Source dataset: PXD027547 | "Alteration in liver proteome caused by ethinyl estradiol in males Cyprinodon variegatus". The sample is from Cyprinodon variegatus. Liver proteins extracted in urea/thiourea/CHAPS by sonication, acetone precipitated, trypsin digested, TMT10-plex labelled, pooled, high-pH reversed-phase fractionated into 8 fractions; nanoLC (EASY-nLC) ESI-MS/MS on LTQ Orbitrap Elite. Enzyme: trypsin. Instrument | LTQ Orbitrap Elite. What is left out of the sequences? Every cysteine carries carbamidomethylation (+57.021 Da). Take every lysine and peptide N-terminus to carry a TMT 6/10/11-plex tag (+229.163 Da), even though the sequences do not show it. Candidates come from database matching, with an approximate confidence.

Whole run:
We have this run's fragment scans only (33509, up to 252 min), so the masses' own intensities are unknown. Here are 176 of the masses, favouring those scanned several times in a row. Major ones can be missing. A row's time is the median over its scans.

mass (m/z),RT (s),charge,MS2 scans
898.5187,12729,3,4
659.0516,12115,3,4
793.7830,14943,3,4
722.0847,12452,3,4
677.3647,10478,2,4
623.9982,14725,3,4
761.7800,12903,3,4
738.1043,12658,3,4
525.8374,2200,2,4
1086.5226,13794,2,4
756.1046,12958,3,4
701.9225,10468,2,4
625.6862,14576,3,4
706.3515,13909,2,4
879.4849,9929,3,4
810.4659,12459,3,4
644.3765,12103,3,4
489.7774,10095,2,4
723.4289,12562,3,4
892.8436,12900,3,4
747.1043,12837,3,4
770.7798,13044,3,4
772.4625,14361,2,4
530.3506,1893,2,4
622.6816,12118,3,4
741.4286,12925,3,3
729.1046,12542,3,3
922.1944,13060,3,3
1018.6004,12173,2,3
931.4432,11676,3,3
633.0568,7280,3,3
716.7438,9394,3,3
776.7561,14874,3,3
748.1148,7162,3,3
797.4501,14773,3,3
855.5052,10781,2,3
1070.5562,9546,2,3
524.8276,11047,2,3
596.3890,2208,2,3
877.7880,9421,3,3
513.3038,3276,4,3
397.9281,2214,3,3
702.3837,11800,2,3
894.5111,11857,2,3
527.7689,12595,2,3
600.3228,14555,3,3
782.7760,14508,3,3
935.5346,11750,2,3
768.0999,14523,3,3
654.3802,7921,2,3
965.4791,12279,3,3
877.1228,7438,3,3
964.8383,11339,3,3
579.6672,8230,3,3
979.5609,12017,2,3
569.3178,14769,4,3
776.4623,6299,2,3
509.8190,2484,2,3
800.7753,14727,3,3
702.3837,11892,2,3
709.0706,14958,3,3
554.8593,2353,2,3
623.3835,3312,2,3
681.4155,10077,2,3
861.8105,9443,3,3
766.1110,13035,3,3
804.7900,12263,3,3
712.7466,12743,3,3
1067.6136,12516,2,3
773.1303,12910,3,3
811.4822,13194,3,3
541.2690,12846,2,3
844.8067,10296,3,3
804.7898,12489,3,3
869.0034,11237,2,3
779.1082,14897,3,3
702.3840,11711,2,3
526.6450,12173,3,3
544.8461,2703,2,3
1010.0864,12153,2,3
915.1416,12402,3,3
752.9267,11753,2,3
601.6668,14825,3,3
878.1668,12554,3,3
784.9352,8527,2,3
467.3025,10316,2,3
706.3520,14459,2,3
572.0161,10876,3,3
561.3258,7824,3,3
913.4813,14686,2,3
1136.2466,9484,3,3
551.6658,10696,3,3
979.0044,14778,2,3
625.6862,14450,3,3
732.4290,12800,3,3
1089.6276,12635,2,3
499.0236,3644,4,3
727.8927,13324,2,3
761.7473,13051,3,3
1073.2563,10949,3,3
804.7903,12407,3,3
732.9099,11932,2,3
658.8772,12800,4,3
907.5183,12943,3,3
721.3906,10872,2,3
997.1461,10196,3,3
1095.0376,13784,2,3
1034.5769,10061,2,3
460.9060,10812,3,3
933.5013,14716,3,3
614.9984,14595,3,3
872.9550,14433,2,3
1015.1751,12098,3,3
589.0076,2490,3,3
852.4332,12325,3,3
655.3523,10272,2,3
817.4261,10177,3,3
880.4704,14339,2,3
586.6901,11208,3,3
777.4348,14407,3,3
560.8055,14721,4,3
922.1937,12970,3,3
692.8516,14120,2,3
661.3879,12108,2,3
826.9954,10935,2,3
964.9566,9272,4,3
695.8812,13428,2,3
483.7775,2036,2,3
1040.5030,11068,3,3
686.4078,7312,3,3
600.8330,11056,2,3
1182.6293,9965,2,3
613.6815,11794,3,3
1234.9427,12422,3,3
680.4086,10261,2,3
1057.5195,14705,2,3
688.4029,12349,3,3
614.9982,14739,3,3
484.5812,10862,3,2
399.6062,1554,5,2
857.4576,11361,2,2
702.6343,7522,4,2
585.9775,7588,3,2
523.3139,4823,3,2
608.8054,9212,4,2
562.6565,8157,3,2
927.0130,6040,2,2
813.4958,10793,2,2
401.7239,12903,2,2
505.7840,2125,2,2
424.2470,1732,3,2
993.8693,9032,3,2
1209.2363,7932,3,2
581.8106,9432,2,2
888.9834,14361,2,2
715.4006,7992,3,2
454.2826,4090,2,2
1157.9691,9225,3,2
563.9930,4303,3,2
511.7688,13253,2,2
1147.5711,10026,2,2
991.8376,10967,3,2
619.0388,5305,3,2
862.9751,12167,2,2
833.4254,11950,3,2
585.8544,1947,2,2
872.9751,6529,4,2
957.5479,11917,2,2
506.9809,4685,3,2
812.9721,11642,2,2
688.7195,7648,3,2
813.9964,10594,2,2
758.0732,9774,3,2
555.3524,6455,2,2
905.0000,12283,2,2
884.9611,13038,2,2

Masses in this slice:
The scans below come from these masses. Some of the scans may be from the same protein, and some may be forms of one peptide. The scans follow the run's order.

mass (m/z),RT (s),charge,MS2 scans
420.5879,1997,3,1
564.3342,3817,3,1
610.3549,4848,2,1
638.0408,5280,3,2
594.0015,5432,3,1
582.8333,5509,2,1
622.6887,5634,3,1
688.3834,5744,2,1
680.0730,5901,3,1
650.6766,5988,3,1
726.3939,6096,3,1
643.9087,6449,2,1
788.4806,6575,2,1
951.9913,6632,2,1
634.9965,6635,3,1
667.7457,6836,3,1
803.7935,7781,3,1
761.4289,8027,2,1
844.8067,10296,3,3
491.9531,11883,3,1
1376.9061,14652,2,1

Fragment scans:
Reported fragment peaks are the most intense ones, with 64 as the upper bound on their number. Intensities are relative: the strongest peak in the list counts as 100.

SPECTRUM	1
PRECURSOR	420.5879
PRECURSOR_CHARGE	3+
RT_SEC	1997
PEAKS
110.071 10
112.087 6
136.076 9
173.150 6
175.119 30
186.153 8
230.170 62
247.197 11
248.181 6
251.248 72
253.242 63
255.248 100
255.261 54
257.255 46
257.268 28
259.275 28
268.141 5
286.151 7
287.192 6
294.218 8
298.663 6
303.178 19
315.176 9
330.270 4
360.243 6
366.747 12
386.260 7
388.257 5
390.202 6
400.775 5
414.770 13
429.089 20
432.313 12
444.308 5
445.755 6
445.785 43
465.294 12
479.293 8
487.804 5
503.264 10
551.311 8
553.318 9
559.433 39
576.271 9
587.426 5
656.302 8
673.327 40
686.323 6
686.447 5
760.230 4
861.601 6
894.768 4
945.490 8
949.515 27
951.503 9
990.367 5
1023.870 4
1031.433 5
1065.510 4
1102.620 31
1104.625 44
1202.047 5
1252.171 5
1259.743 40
Assigned peaks:
175.119,y1
303.178,y2
576.271,y5
673.327,y6
587.426,b1
294.218,b1(2+)
386.260,b3(2+)
414.770,b4(2+)
479.293,b5(2+)
286.151,y2-NH3
656.302,y6-NH3
559.433,a1
1259.743,precursor
112.087,immonium R-NH3
230.170,whole tag
Assignment: KPSGEQR
Reliability: 0.99
Source protein: Interleukin-1 receptor-associated kinase 4 (A0A3Q2DQ53)

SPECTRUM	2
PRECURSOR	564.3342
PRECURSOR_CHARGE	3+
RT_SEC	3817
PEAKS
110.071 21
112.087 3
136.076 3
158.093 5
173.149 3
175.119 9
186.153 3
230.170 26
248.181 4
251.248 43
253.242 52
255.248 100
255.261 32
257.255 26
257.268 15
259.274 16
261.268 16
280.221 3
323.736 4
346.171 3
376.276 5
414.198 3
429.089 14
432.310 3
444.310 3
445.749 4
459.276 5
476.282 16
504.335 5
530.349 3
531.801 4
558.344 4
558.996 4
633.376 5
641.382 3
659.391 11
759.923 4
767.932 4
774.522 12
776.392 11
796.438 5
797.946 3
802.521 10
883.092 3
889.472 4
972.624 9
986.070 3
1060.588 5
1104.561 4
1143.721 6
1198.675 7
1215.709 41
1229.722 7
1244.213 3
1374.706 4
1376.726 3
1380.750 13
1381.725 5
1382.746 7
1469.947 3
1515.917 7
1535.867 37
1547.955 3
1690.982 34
Assigned peaks:
175.119,y1
476.282,y4
776.392,y7
889.472,y8
1104.561,y10
802.521,b3
972.624,b5
1215.709,b7
158.093,y1-NH3
346.171,y3-NH3
1198.675,b7-NH3
774.522,a3
1690.982,precursor
112.087,immonium R-NH3
230.170,whole tag
Assignment: KSQLGQDISTR
Reliability: 0.99
Source protein: Apolipoprotein A-I-like (A0A3Q2G1M8)

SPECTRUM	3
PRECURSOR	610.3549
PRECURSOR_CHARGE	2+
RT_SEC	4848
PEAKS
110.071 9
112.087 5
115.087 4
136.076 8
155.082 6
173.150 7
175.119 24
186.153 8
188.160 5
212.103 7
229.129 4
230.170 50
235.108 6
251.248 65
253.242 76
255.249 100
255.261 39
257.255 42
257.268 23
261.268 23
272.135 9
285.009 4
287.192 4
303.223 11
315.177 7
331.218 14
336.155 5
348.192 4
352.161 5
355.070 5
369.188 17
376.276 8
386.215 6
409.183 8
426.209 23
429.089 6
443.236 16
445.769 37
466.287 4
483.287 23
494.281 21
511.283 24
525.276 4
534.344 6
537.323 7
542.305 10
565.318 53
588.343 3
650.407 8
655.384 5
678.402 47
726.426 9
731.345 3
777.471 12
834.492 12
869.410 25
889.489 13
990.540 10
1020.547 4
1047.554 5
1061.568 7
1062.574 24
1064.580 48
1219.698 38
Assigned peaks:
175.119,y1
386.215,y3
443.236,y4
542.305,y5
655.384,y6
726.426,y7
889.489,y8
331.218,b1
494.281,b2
565.318,b3
678.402,b4
777.471,b5
834.492,b6
272.135,y2-NH3
369.188,y3-NH3
426.209,y4-NH3
525.276,y5-NH3
303.223,a1
466.287,a2
537.323,a3
650.407,a4
1219.698,precursor
348.192,internal YAL
112.087,immonium R-NH3
136.076,immonium Y
230.170,whole tag
Assignment: TYALVGPNR
Reliability: 0.99
Source protein: NADH dehydrogenase [ubiquinone] 1 alpha subcomplex subunit 9, mitochondrial (A0A3Q2CG46)

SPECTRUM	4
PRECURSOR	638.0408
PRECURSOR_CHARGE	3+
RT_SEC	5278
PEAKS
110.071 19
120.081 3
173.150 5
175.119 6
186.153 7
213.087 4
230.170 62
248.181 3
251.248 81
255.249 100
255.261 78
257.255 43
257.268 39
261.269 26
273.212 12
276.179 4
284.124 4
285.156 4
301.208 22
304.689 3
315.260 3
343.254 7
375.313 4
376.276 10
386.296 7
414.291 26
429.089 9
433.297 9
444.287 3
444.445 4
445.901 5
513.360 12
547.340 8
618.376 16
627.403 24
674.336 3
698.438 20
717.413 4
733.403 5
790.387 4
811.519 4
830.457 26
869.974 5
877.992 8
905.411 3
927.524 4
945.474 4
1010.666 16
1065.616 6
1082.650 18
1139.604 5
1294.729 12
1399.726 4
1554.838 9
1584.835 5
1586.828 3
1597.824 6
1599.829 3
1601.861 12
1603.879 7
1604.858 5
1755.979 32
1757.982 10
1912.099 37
Assigned peaks:
376.276,y1
433.297,y2
547.340,y3
618.376,y4
733.403,y5
830.457,y6
945.474,y7
301.208,b1
414.291,b2
513.360,b3
627.403,b4
698.438,b5
811.519,b6
1082.650,b8
1294.729,b10
1065.616,b8-NH3
273.212,a1
386.296,a2
1912.099,precursor
284.124,internal PDA
285.156,internal VNA
230.170,whole tag
Assignment: AIVNAIRDPDANGK
Reliability: 0.99
Source protein: NADH dehydrogenase [ubiquinone] 1 alpha subcomplex subunit 9, mitochondrial (A0A3Q2CG46)

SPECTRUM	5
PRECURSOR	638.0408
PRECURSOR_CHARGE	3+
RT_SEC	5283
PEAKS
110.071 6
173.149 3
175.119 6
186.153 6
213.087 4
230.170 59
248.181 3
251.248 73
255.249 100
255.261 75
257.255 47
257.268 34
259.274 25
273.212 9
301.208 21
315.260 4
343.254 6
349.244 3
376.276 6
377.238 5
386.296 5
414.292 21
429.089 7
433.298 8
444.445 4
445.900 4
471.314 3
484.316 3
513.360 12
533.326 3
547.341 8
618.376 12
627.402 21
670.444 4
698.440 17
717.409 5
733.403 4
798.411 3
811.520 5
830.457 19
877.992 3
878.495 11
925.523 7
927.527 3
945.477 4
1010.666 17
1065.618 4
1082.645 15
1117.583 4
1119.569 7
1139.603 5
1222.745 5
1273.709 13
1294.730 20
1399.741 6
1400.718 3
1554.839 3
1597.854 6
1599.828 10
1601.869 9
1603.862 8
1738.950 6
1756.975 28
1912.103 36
The same precursor as scan 4 and at about the same time. Shared peaks include that scan's b10, y1, y2, y3, y4, y5, y6 and y7.
Assigned peaks:
376.276,y1
433.298,y2
547.341,y3
618.376,y4
733.403,y5
830.457,y6
945.477,y7
1399.741,y11
301.208,b1
414.292,b2
513.360,b3
627.402,b4
698.440,b5
811.520,b6
484.316,b7(2+)
1082.645,b8
1294.730,b10
1065.618,b8-NH3
273.212,a1
386.296,a2
670.444,a5
1912.103,precursor
230.170,whole tag
Assignment: AIVNAIRDPDANGK
Reliability: 0.99
Source protein: NADH dehydrogenase [ubiquinone] 1 alpha subcomplex subunit 9, mitochondrial (A0A3Q2CG46)

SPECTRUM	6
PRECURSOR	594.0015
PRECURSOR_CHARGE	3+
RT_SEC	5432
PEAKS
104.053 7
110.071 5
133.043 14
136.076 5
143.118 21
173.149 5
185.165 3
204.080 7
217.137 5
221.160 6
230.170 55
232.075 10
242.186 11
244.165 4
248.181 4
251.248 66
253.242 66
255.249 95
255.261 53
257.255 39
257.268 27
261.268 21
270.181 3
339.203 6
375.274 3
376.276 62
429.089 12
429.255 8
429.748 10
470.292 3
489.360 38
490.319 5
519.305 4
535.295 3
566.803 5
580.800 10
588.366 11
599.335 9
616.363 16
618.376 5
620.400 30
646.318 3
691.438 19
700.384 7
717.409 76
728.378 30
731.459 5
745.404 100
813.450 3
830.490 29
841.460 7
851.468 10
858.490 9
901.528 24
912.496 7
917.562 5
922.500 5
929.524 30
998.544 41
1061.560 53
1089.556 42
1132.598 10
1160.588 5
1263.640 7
Assigned peaks:
376.276,y1
489.360,y2
620.400,y3
691.438,y4
851.468,y5
922.500,y6
244.165,b2(2+)
616.363,b3
745.404,b4
858.490,b5
429.748,b5(2+)
929.524,b6
1089.556,b7
1160.588,b8
580.800,b8(2+)
646.318,b9(2+)
470.292,b2-NH3
599.335,b3-NH3
728.378,b4-NH3
841.460,b5-NH3
912.496,b6-NH3
588.366,a3
717.409,a4
830.490,a5
901.528,a6
1061.560,a7
1132.598,a8
104.053,immonium M
133.043,immonium C(cam)
230.170,whole tag
Assignment: RTEEIACAMIK
Reliability: 0.99
Source protein: Alanine--tRNA ligase (AARS, A0A3Q2FR60)

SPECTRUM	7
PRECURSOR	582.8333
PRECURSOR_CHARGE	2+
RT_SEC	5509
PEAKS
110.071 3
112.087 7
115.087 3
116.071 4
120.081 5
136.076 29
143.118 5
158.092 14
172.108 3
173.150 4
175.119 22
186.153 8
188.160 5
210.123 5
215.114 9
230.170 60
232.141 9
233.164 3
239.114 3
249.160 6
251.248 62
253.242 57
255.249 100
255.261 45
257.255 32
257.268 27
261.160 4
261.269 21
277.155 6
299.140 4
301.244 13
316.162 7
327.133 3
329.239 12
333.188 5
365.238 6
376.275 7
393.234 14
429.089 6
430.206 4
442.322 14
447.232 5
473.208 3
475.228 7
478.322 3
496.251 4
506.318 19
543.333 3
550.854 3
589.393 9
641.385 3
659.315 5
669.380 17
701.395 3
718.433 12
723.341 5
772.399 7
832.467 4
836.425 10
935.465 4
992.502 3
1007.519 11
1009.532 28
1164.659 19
Assigned peaks:
175.119,y1
232.141,y2
333.188,y3
447.232,y4
723.341,y6
836.425,y7
329.239,b1
442.322,b2
589.393,b3
718.433,b4
158.092,y1-NH3
215.114,y2-NH3
316.162,y3-NH3
430.206,y4-NH3
301.244,a1
1164.659,precursor
112.087,immonium R-NH3
120.081,immonium F
230.170,whole tag
Assignment: VLFENTGR
Reliability: 0.99
Source protein: AP-1 complex subunit mu-1 (A0A3Q2CVD6)
Looks chimeric with: YLYYTGR, 2+, precursor 582.82. Ions: y4 496.251, b2 506.318, y5 659.315, b3 669.380, y6 772.399

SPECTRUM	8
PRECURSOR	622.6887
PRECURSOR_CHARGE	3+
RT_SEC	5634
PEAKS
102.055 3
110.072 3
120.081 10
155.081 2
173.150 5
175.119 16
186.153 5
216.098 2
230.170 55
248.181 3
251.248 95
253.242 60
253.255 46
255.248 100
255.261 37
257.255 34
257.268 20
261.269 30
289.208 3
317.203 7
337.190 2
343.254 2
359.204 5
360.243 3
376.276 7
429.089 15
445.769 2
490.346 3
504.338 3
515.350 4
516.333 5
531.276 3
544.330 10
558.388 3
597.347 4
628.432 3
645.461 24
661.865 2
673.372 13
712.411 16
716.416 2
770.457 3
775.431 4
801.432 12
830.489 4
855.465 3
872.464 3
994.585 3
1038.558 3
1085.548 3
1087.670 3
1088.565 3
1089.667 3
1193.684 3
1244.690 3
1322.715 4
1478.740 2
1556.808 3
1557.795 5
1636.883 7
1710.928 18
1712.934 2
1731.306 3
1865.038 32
Assigned peaks:
175.119,y1
645.461,y3
994.585,y6
1193.684,y9
597.347,y9(2+)
1322.715,y10
661.865,y10(2+)
775.431,y13(2+)
317.203,b1
544.330,b4
673.372,b5
801.432,b7
872.464,b8
515.350,y2-NH3
628.432,y3-NH3
830.489,y5-NH3
1088.565,b10-H2O
289.208,a1
360.243,a2
516.333,a4
102.055,immonium E
120.081,immonium F
230.170,whole tag
Assignment: SAGVEAGAFSDLKR
Reliability: 0.99
Source protein: Decorin (A0A3Q2E4X5)

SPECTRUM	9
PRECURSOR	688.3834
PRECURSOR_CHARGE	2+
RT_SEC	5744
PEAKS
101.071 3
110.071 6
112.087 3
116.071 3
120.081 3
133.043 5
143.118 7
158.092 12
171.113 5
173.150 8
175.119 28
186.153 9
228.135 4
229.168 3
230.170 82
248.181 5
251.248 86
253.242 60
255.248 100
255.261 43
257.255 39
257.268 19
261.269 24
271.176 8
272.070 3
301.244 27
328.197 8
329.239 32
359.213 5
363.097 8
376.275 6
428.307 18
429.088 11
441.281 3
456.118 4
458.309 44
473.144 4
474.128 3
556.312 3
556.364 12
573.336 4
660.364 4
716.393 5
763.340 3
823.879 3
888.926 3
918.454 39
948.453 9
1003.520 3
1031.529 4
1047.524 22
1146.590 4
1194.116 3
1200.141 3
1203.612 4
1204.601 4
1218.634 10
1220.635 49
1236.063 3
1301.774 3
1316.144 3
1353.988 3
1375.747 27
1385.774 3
Assigned peaks:
175.119,y1
458.309,y4
573.336,y5
660.364,y6
948.453,y8
1047.524,y9
329.239,b1
428.307,b2
556.364,b3
716.393,b4
918.454,b6
1031.529,b7
158.092,y1-NH3
271.176,y2-NH3
328.197,y3-NH3
441.281,y4-NH3
556.312,y5-NH3
301.244,a1
1375.747,precursor
363.097,internal CSD
101.071,immonium Q
112.087,immonium R-NH3
133.043,immonium C(cam)
230.170,whole tag
Assignment: VVQCSDLGLR
Reliability: 0.99
Source protein: Decorin (A0A3Q2E4X5)

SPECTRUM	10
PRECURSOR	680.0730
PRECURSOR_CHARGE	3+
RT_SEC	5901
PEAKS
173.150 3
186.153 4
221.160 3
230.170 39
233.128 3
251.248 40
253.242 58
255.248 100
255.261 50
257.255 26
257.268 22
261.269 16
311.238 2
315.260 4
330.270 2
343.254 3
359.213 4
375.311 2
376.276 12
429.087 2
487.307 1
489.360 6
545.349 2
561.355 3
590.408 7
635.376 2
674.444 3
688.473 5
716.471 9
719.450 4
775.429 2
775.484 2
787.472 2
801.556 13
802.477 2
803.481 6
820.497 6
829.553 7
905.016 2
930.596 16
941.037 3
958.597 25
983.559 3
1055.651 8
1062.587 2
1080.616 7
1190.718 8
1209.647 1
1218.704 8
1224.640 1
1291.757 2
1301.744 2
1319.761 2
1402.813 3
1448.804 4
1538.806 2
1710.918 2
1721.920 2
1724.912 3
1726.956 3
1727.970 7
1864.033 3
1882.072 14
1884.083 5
Assigned peaks:
376.276,y1
489.360,y2
590.408,y3
719.450,y4
820.497,y5
983.559,y6
1080.616,y7
1209.647,y8
359.213,b1
716.471,b2
829.553,b3
958.597,b4
1055.651,b5
1218.704,b6
1319.761,b7
1448.804,b8
775.429,b9(2+)
1301.744,b7-H2O
688.473,a2
801.556,a3
930.596,a4
1190.718,a6
1291.757,a7
230.170,whole tag
Assignment: EKLEPYTETLK
Reliability: 0.99
Source protein: Apolipoprotein A-I-like (A0A3Q2G1M8)

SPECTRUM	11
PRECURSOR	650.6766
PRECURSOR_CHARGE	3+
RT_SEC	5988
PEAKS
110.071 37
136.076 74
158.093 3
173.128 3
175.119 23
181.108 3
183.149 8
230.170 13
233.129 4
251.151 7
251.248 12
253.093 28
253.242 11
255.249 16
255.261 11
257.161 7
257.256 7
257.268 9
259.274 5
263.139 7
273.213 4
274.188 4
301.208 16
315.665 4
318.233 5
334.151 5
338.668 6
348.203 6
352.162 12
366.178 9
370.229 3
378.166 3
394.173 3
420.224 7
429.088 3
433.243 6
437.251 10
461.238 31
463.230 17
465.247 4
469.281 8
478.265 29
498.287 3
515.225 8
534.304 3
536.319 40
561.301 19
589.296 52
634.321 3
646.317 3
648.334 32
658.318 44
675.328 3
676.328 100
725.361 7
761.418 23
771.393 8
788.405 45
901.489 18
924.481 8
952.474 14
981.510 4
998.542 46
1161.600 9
Assigned peaks:
175.119,y1
274.188,y2
437.251,y3
536.319,y4
788.405,y6
901.489,y7
998.542,y8
1161.600,y9
301.208,b1
461.238,b2
589.296,b3
676.328,b4
952.474,b6
158.093,y1-NH3
257.161,y2-NH3
420.224,y3-NH3
634.321,y5-NH3
981.510,y8-NH3
658.318,b4-H2O
273.213,a1
433.243,a2
561.301,a3
648.334,a4
924.481,a6
251.151,internal LH
253.093,internal HD
263.139,internal VY
348.203,internal PLH
352.162,internal HDV
366.178,internal LHD
378.166,internal DVY
463.230,internal PLHD
465.247,internal LHDV
515.225,internal HDVY
725.361,internal PLHDVY
110.071,immonium H
136.076,immonium Y
230.170,whole tag
Assignment: ACQSIYPLHDVYVR
Reliability: 0.99
Source protein: Small ribosomal subunit protein eS1 (RPS3A, A0A3Q2DBU0)

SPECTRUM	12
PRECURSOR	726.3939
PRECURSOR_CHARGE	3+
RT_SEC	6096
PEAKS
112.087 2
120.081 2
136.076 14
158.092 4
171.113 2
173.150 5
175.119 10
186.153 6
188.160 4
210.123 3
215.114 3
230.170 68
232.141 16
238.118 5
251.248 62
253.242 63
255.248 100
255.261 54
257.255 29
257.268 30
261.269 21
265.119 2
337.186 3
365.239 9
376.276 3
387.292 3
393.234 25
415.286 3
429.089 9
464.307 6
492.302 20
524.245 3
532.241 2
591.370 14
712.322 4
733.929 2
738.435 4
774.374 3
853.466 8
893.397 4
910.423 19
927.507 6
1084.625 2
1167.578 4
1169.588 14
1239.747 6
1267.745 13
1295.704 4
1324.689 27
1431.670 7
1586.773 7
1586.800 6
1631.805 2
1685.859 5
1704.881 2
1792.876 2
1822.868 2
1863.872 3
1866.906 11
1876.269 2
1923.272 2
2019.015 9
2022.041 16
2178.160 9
Assigned peaks:
175.119,y1
232.141,y2
524.245,y4
712.322,y6
910.423,y8
1586.800,y12
1685.859,y13
393.234,b1
492.302,b2
591.370,b3
738.435,b4
853.466,b5
1267.745,b7
158.092,y1-NH3
215.114,y2-NH3
893.397,y8-NH3
365.239,a1
464.307,a2
1239.747,a7
112.087,immonium R-NH3
120.081,immonium F
136.076,immonium Y
230.170,whole tag
Assignment: YVVFDGKPTSTYEGR
Reliability: 0.99
Source protein: Junctional adhesion molecule A (A0A3Q2EJB5)

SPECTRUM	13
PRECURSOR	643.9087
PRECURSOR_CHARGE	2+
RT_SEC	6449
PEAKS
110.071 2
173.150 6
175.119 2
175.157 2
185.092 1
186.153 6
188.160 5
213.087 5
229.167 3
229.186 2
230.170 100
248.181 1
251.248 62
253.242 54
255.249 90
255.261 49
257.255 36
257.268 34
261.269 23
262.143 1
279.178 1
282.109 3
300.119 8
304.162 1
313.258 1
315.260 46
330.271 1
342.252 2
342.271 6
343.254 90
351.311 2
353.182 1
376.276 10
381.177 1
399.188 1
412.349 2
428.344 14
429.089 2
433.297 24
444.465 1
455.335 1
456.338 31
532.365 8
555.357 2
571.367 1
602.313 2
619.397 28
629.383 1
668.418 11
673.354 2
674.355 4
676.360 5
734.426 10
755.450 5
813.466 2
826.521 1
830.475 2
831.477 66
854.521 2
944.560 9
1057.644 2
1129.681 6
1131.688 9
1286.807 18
Assigned peaks:
376.276,y1
433.297,y2
532.365,y3
619.397,y4
734.426,y5
831.477,y6
944.560,y7
343.254,b1
456.338,b2
668.418,b4
755.450,b5
854.521,b6
813.466,y6-H2O
315.260,a1
428.344,a2
826.521,a6
1286.807,precursor
282.109,internal PDS-H2O
300.119,internal PDS
399.188,internal PDSV
230.170,whole tag
Assignment: LIPDSVGK
Reliability: 0.99
Source protein: Small ribosomal subunit protein eS1 (RPS3A, A0A3Q2DBU0)

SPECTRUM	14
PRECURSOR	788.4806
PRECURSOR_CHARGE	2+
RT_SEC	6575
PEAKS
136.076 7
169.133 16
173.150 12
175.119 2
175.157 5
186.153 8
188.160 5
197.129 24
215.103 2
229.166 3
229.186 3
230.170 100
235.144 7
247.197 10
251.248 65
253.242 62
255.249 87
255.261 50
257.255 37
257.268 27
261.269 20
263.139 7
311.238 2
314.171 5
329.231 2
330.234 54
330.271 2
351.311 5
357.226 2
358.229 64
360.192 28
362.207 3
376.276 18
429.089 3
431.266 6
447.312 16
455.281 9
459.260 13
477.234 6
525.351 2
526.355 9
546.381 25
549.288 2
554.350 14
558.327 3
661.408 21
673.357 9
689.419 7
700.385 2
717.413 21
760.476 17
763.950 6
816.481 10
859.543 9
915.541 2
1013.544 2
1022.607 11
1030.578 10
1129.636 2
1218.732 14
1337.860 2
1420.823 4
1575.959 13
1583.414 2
Assigned peaks:
376.276,y1
447.312,y2
546.381,y3
661.408,y4
760.476,y5
859.543,y6
1022.607,y7
1218.732,y9
358.229,b1
455.281,b2
554.350,b3
717.413,b4
816.481,b5
915.541,b6
1030.578,b7
1129.636,b8
700.385,b4-NH3
1013.544,b7-NH3
330.234,a1
526.355,a3
689.419,a4
1575.959,precursor
314.171,internal VVD
360.192,internal PVY
362.207,internal VYV
459.260,internal PVYV
477.234,internal YVVD
558.327,internal PVYVV
673.357,internal PVYVVD
136.076,immonium Y
230.170,whole tag
Assignment: QPVYVVDVAK
Reliability: 0.99
Source protein: NADH dehydrogenase [ubiquinone] 1 alpha subcomplex subunit 9, mitochondrial (A0A3Q2CG46)

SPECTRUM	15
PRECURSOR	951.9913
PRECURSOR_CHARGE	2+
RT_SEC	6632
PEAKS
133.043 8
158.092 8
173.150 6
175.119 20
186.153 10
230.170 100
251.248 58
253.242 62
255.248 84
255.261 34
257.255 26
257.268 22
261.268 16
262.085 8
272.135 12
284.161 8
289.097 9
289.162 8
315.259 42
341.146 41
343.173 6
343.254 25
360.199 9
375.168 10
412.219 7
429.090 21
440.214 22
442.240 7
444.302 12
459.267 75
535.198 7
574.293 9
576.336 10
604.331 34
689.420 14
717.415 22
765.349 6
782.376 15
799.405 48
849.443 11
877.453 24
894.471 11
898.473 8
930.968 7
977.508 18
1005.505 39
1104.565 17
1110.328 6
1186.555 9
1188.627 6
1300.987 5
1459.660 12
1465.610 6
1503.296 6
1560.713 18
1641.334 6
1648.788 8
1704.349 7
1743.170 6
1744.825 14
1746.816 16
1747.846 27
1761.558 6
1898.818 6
Assigned peaks:
175.119,y1
289.162,y2
360.199,y3
459.267,y4
574.293,y5
799.405,y7
898.473,y8
1186.555,y10
1560.713,y13
343.254,b1
444.302,b2
604.331,b3
717.415,b4
877.453,b5
1005.505,b6
1104.565,b7
158.092,y1-NH3
272.135,y2-NH3
343.173,y3-NH3
442.240,y4-NH3
782.376,y7-NH3
315.259,a1
576.336,a3
689.420,a4
977.508,a6
341.146,internal PQD
375.168,internal TCL
440.214,internal VPQD
535.198,internal TCLC
133.043,immonium C(cam)
230.170,whole tag
Assignment: ITCLCQVPQDVANR
Reliability: 0.99
Source protein: Alanine--tRNA ligase (AARS, A0A3Q2FR60)

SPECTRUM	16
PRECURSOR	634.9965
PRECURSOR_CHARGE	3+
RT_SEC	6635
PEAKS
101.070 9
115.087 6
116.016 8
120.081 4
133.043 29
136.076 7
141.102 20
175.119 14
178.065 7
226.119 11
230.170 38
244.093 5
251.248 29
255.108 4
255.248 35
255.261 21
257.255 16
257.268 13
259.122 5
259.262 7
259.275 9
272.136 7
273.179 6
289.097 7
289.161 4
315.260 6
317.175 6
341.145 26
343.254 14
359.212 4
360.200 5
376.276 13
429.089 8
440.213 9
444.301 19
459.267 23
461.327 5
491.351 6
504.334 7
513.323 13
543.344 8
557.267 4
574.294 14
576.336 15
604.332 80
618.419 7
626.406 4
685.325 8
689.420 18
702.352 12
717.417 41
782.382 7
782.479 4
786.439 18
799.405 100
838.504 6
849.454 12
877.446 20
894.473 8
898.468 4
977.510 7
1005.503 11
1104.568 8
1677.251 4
Same neutral mass as scan 15, in a different charge state and at about the same time. Recurring here: that scan's b7, y1, y2, y3, y4, y5, y7 and y8.
Assigned peaks:
175.119,y1
289.161,y2
360.200,y3
459.267,y4
574.294,y5
702.352,y6
799.405,y7
898.468,y8
343.254,b1
444.301,b2
604.332,b3
717.417,b4
877.446,b5
1005.503,b6
1104.568,b7
272.136,y2-NH3
557.267,y5-NH3
685.325,y6-NH3
782.382,y7-NH3
315.260,a1
576.336,a3
689.420,a4
849.454,a5
977.510,a6
226.119,internal PQ
244.093,internal QD
289.097,internal CQ
341.145,internal PQD
440.213,internal VPQD
101.070,immonium Q
133.043,immonium C(cam)
230.170,whole tag
Assignment: ITCLCQVPQDVANR
Reliability: 0.99
Source protein: Alanine--tRNA ligase (AARS, A0A3Q2FR60)

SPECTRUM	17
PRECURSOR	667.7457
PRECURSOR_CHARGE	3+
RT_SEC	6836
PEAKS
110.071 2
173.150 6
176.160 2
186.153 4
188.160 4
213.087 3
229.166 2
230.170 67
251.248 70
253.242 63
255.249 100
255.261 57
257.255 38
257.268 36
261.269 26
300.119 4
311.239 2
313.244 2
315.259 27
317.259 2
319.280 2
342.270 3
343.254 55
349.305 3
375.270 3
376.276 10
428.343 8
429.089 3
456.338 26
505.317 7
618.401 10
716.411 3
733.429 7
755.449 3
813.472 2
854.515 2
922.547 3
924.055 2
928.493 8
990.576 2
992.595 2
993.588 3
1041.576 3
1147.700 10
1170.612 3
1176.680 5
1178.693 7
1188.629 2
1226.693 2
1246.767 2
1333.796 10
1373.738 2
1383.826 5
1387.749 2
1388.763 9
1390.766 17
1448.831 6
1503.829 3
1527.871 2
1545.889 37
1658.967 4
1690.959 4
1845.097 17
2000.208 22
Relative to scan 13, the neutral mass is about 714.41 Da heavier. Recurring here: that scan's b1, b2, b5, b6 and y1. Moved by the same mass: that scan's y2 to 1147.700 (y6 here), y3 to 1246.767 (y7 here), y4 to 1333.796 (y8 here), y5 to 1448.831 (y9 here), y6 to 1545.889 (y10 here).
Assigned peaks:
376.276,y1
505.317,y2
618.401,y3
733.429,y4
1147.700,y6
1246.767,y7
1333.796,y8
1448.831,y9
1545.889,y10
1658.967,y11
343.254,b1
456.338,b2
755.449,b5
854.515,b6
1383.826,b9
813.472,b11(2+)
1527.871,y10-H2O
315.259,a1
428.343,a2
300.119,internal PDS
230.170,whole tag
Assignment: LIPDSVGKDIEK
Reliability: 0.99
Source protein: Small ribosomal subunit protein eS1 (RPS3A, A0A3Q2DBU0)

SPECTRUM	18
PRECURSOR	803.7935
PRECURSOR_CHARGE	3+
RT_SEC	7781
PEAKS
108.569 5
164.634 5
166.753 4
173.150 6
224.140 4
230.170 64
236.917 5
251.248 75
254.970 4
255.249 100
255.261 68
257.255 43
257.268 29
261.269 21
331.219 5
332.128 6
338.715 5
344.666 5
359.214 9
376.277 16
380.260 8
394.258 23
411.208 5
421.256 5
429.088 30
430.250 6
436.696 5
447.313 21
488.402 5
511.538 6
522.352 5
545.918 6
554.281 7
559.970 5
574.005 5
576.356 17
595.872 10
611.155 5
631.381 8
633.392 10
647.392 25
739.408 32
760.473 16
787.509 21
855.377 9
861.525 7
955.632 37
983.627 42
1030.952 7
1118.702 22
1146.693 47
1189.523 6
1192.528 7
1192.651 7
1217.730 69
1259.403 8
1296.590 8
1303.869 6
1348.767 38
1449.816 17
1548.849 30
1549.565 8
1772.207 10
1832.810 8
Assigned peaks:
376.277,y1
447.313,y2
576.356,y3
647.392,y4
760.473,y5
861.525,y6
1192.651,y9
359.214,b1
430.250,b2
787.509,b3
394.258,b3(2+)
983.627,b5
1146.693,b6
1217.730,b7
1348.767,b8
739.408,b9(2+)
1548.849,b10
331.219,a1
955.632,a5
1118.702,a6
332.128,internal AME
230.170,whole tag
Assignment: EAKPVYAMEATLAEAK
Reliability: 0.99
Source protein: Alanine--tRNA ligase (AARS, A0A3Q2FR60)

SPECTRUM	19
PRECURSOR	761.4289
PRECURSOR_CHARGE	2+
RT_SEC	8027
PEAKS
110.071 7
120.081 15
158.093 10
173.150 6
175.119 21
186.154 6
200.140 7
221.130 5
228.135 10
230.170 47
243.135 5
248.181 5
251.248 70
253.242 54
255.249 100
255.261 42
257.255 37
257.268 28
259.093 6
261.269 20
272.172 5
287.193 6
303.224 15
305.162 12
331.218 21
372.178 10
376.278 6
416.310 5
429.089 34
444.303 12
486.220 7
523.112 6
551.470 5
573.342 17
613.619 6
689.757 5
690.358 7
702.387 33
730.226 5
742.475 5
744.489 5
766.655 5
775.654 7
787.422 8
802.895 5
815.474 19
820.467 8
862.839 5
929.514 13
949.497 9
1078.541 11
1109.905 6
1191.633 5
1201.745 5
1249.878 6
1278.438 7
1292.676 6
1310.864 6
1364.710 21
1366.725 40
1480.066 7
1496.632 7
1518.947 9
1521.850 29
Assigned peaks:
175.119,y1
820.467,y7
949.497,y8
1078.541,y9
1191.633,y10
331.218,b1
444.303,b2
573.342,b3
702.387,b4
815.474,b5
929.514,b6
158.093,y1-NH3
305.162,y2-NH3
690.358,y6-NH3
303.224,a1
416.310,a2
1521.850,precursor
372.178,internal LEE
486.220,internal EELN
120.081,immonium F
230.170,whole tag
Assignment: TLEELNIGTFR
Reliability: 0.99
Source protein: 5'-AMP-activated protein kinase subunit gamma-1 (A0A3Q2DLH6)

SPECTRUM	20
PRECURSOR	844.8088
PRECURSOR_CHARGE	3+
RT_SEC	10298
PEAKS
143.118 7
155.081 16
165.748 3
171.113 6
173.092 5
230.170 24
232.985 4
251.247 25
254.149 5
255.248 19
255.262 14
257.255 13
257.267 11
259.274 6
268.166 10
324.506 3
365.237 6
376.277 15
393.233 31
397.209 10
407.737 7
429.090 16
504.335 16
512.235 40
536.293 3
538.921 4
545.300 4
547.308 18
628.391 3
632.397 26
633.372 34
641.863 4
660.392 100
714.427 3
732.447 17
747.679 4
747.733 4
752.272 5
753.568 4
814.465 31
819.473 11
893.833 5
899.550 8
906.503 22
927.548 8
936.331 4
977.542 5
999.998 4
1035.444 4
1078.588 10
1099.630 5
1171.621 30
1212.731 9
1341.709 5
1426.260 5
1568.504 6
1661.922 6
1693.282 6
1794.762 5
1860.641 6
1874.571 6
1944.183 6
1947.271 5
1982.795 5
Assigned peaks:
376.277,y1
504.335,y2
633.372,y3
732.447,y4
819.473,y5
906.503,y6
977.542,y7
1078.588,y8
393.233,b1
547.308,b3
660.392,b4
814.465,b6
927.548,b7
1171.621,b9
1341.709,b11
714.427,y4-H2O
365.237,a1
632.397,a4
899.550,a7
143.118,internal GL-CO
155.081,internal PG
171.113,internal GL
173.092,internal TA
268.166,internal PGL
397.209,internal PGLE
512.235,internal PGLED
230.170,whole tag
Assignment: YPGLPGLEDLGITASSVEQK
Reliability: 0.99
Source protein: NADH dehydrogenase [ubiquinone] 1 alpha subcomplex subunit 9, mitochondrial (A0A3Q2CG46)

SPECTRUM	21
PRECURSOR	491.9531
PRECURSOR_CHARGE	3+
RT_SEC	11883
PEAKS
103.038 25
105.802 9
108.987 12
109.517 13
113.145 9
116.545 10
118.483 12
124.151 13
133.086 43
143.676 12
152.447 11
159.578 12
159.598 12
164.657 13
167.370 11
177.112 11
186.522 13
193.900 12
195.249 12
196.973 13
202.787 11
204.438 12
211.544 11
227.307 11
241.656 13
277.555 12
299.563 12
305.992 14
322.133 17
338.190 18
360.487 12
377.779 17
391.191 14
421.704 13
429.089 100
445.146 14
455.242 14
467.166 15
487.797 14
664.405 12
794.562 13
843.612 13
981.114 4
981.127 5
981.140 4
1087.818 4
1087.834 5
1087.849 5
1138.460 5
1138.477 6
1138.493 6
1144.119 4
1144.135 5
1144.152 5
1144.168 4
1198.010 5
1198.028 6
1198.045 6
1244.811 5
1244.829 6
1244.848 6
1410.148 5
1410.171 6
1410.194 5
Assigned peaks: none
Assignment: none found

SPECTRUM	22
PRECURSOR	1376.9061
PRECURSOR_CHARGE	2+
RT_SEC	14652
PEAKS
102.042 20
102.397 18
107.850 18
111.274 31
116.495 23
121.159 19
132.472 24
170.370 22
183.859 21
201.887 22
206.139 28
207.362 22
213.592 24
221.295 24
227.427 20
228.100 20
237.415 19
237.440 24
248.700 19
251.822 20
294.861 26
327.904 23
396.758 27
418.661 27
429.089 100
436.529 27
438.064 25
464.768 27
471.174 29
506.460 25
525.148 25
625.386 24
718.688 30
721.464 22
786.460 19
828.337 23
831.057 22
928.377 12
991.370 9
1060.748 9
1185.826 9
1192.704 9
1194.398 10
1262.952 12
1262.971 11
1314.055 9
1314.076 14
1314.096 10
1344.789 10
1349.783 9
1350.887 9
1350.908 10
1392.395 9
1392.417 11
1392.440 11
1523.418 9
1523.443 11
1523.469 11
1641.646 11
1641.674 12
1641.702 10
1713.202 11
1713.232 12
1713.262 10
Assigned peaks: none
Assignment: unassigned

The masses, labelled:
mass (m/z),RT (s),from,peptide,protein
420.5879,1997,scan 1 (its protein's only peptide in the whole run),KPSGEQR,Interleukin-1 receptor-associated kinase 4 (A0A3Q2DQ53) (rests on one peptide)
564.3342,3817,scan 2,KSQLGQDISTR,Apolipoprotein A-I-like (A0A3Q2G1M8)
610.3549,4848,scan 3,TYALVGPNR,"NADH dehydrogenase [ubiquinone] 1 alpha subcomplex subunit 9, mitochondrial (A0A3Q2CG46)"
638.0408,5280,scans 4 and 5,AIVNAIRDPDANGK,"NADH dehydrogenase [ubiquinone] 1 alpha subcomplex subunit 9, mitochondrial (A0A3Q2CG46)"
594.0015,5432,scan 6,RTEEIACAMIK,AARS
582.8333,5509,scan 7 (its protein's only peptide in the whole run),VLFENTGR,AP-1 complex subunit mu-1 (A0A3Q2CVD6) (rests on one peptide)
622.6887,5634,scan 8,SAGVEAGAFSDLKR,Decorin (A0A3Q2E4X5)
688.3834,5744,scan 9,VVQCSDLGLR,Decorin (A0A3Q2E4X5)
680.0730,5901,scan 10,EKLEPYTETLK,Apolipoprotein A-I-like (A0A3Q2G1M8)
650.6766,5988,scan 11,ACQSIYPLHDVYVR,RPS3A
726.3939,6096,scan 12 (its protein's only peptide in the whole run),YVVFDGKPTSTYEGR,Junctional adhesion molecule A (A0A3Q2EJB5) (rests on one peptide)
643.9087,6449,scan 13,LIPDSVGK,RPS3A
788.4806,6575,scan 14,QPVYVVDVAK,"NADH dehydrogenase [ubiquinone] 1 alpha subcomplex subunit 9, mitochondrial (A0A3Q2CG46)"
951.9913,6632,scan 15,ITCLCQVPQDVANR,AARS
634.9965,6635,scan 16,ITCLCQVPQDVANR,AARS
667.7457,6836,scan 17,LIPDSVGKDIEK,RPS3A
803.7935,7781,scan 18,EAKPVYAMEATLAEAK,AARS
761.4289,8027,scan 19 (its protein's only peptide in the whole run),TLEELNIGTFR,5'-AMP-activated protein kinase subunit gamma-1 (A0A3Q2DLH6) (rests on one peptide)
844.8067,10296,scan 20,YPGLPGLEDLGITASSVEQK,"NADH dehydrogenase [ubiquinone] 1 alpha subcomplex subunit 9, mitochondrial (A0A3Q2CG46)"
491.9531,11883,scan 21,no label,-
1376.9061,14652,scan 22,no label,-

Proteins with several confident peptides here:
- Scans 2 and 10: 2 peptides of Apolipoprotein A-I-like (A0A3Q2G1M8). These scans cover residues 56-66 and 116-126 of its 255 residues.
- Scans 3, 4, 5, 14 and 20: 4 peptides of NADH dehydrogenase [ubiquinone] 1 alpha subcomplex subunit 9, mitochondrial (A0A3Q2CG46). These scans cover residues 241-273 and 332-351 of its 380 residues.
- Scans 6, 15, 16 and 18: 3 peptides of Alanine--tRNA ligase (AARS, A0A3Q2FR60). These scans cover residues 500-526 and 748-761 of its 815 residues.
- Scans 8 and 9: 2 peptides of Decorin (A0A3Q2E4X5). These scans cover residues 62-71 and 186-199 of its 359 residues.
- Scans 11, 13 and 17: 3 peptides of Small ribosomal subunit protein eS1 (RPS3A, A0A3Q2DBU0). These scans cover residues 188-213 of its 266 residues.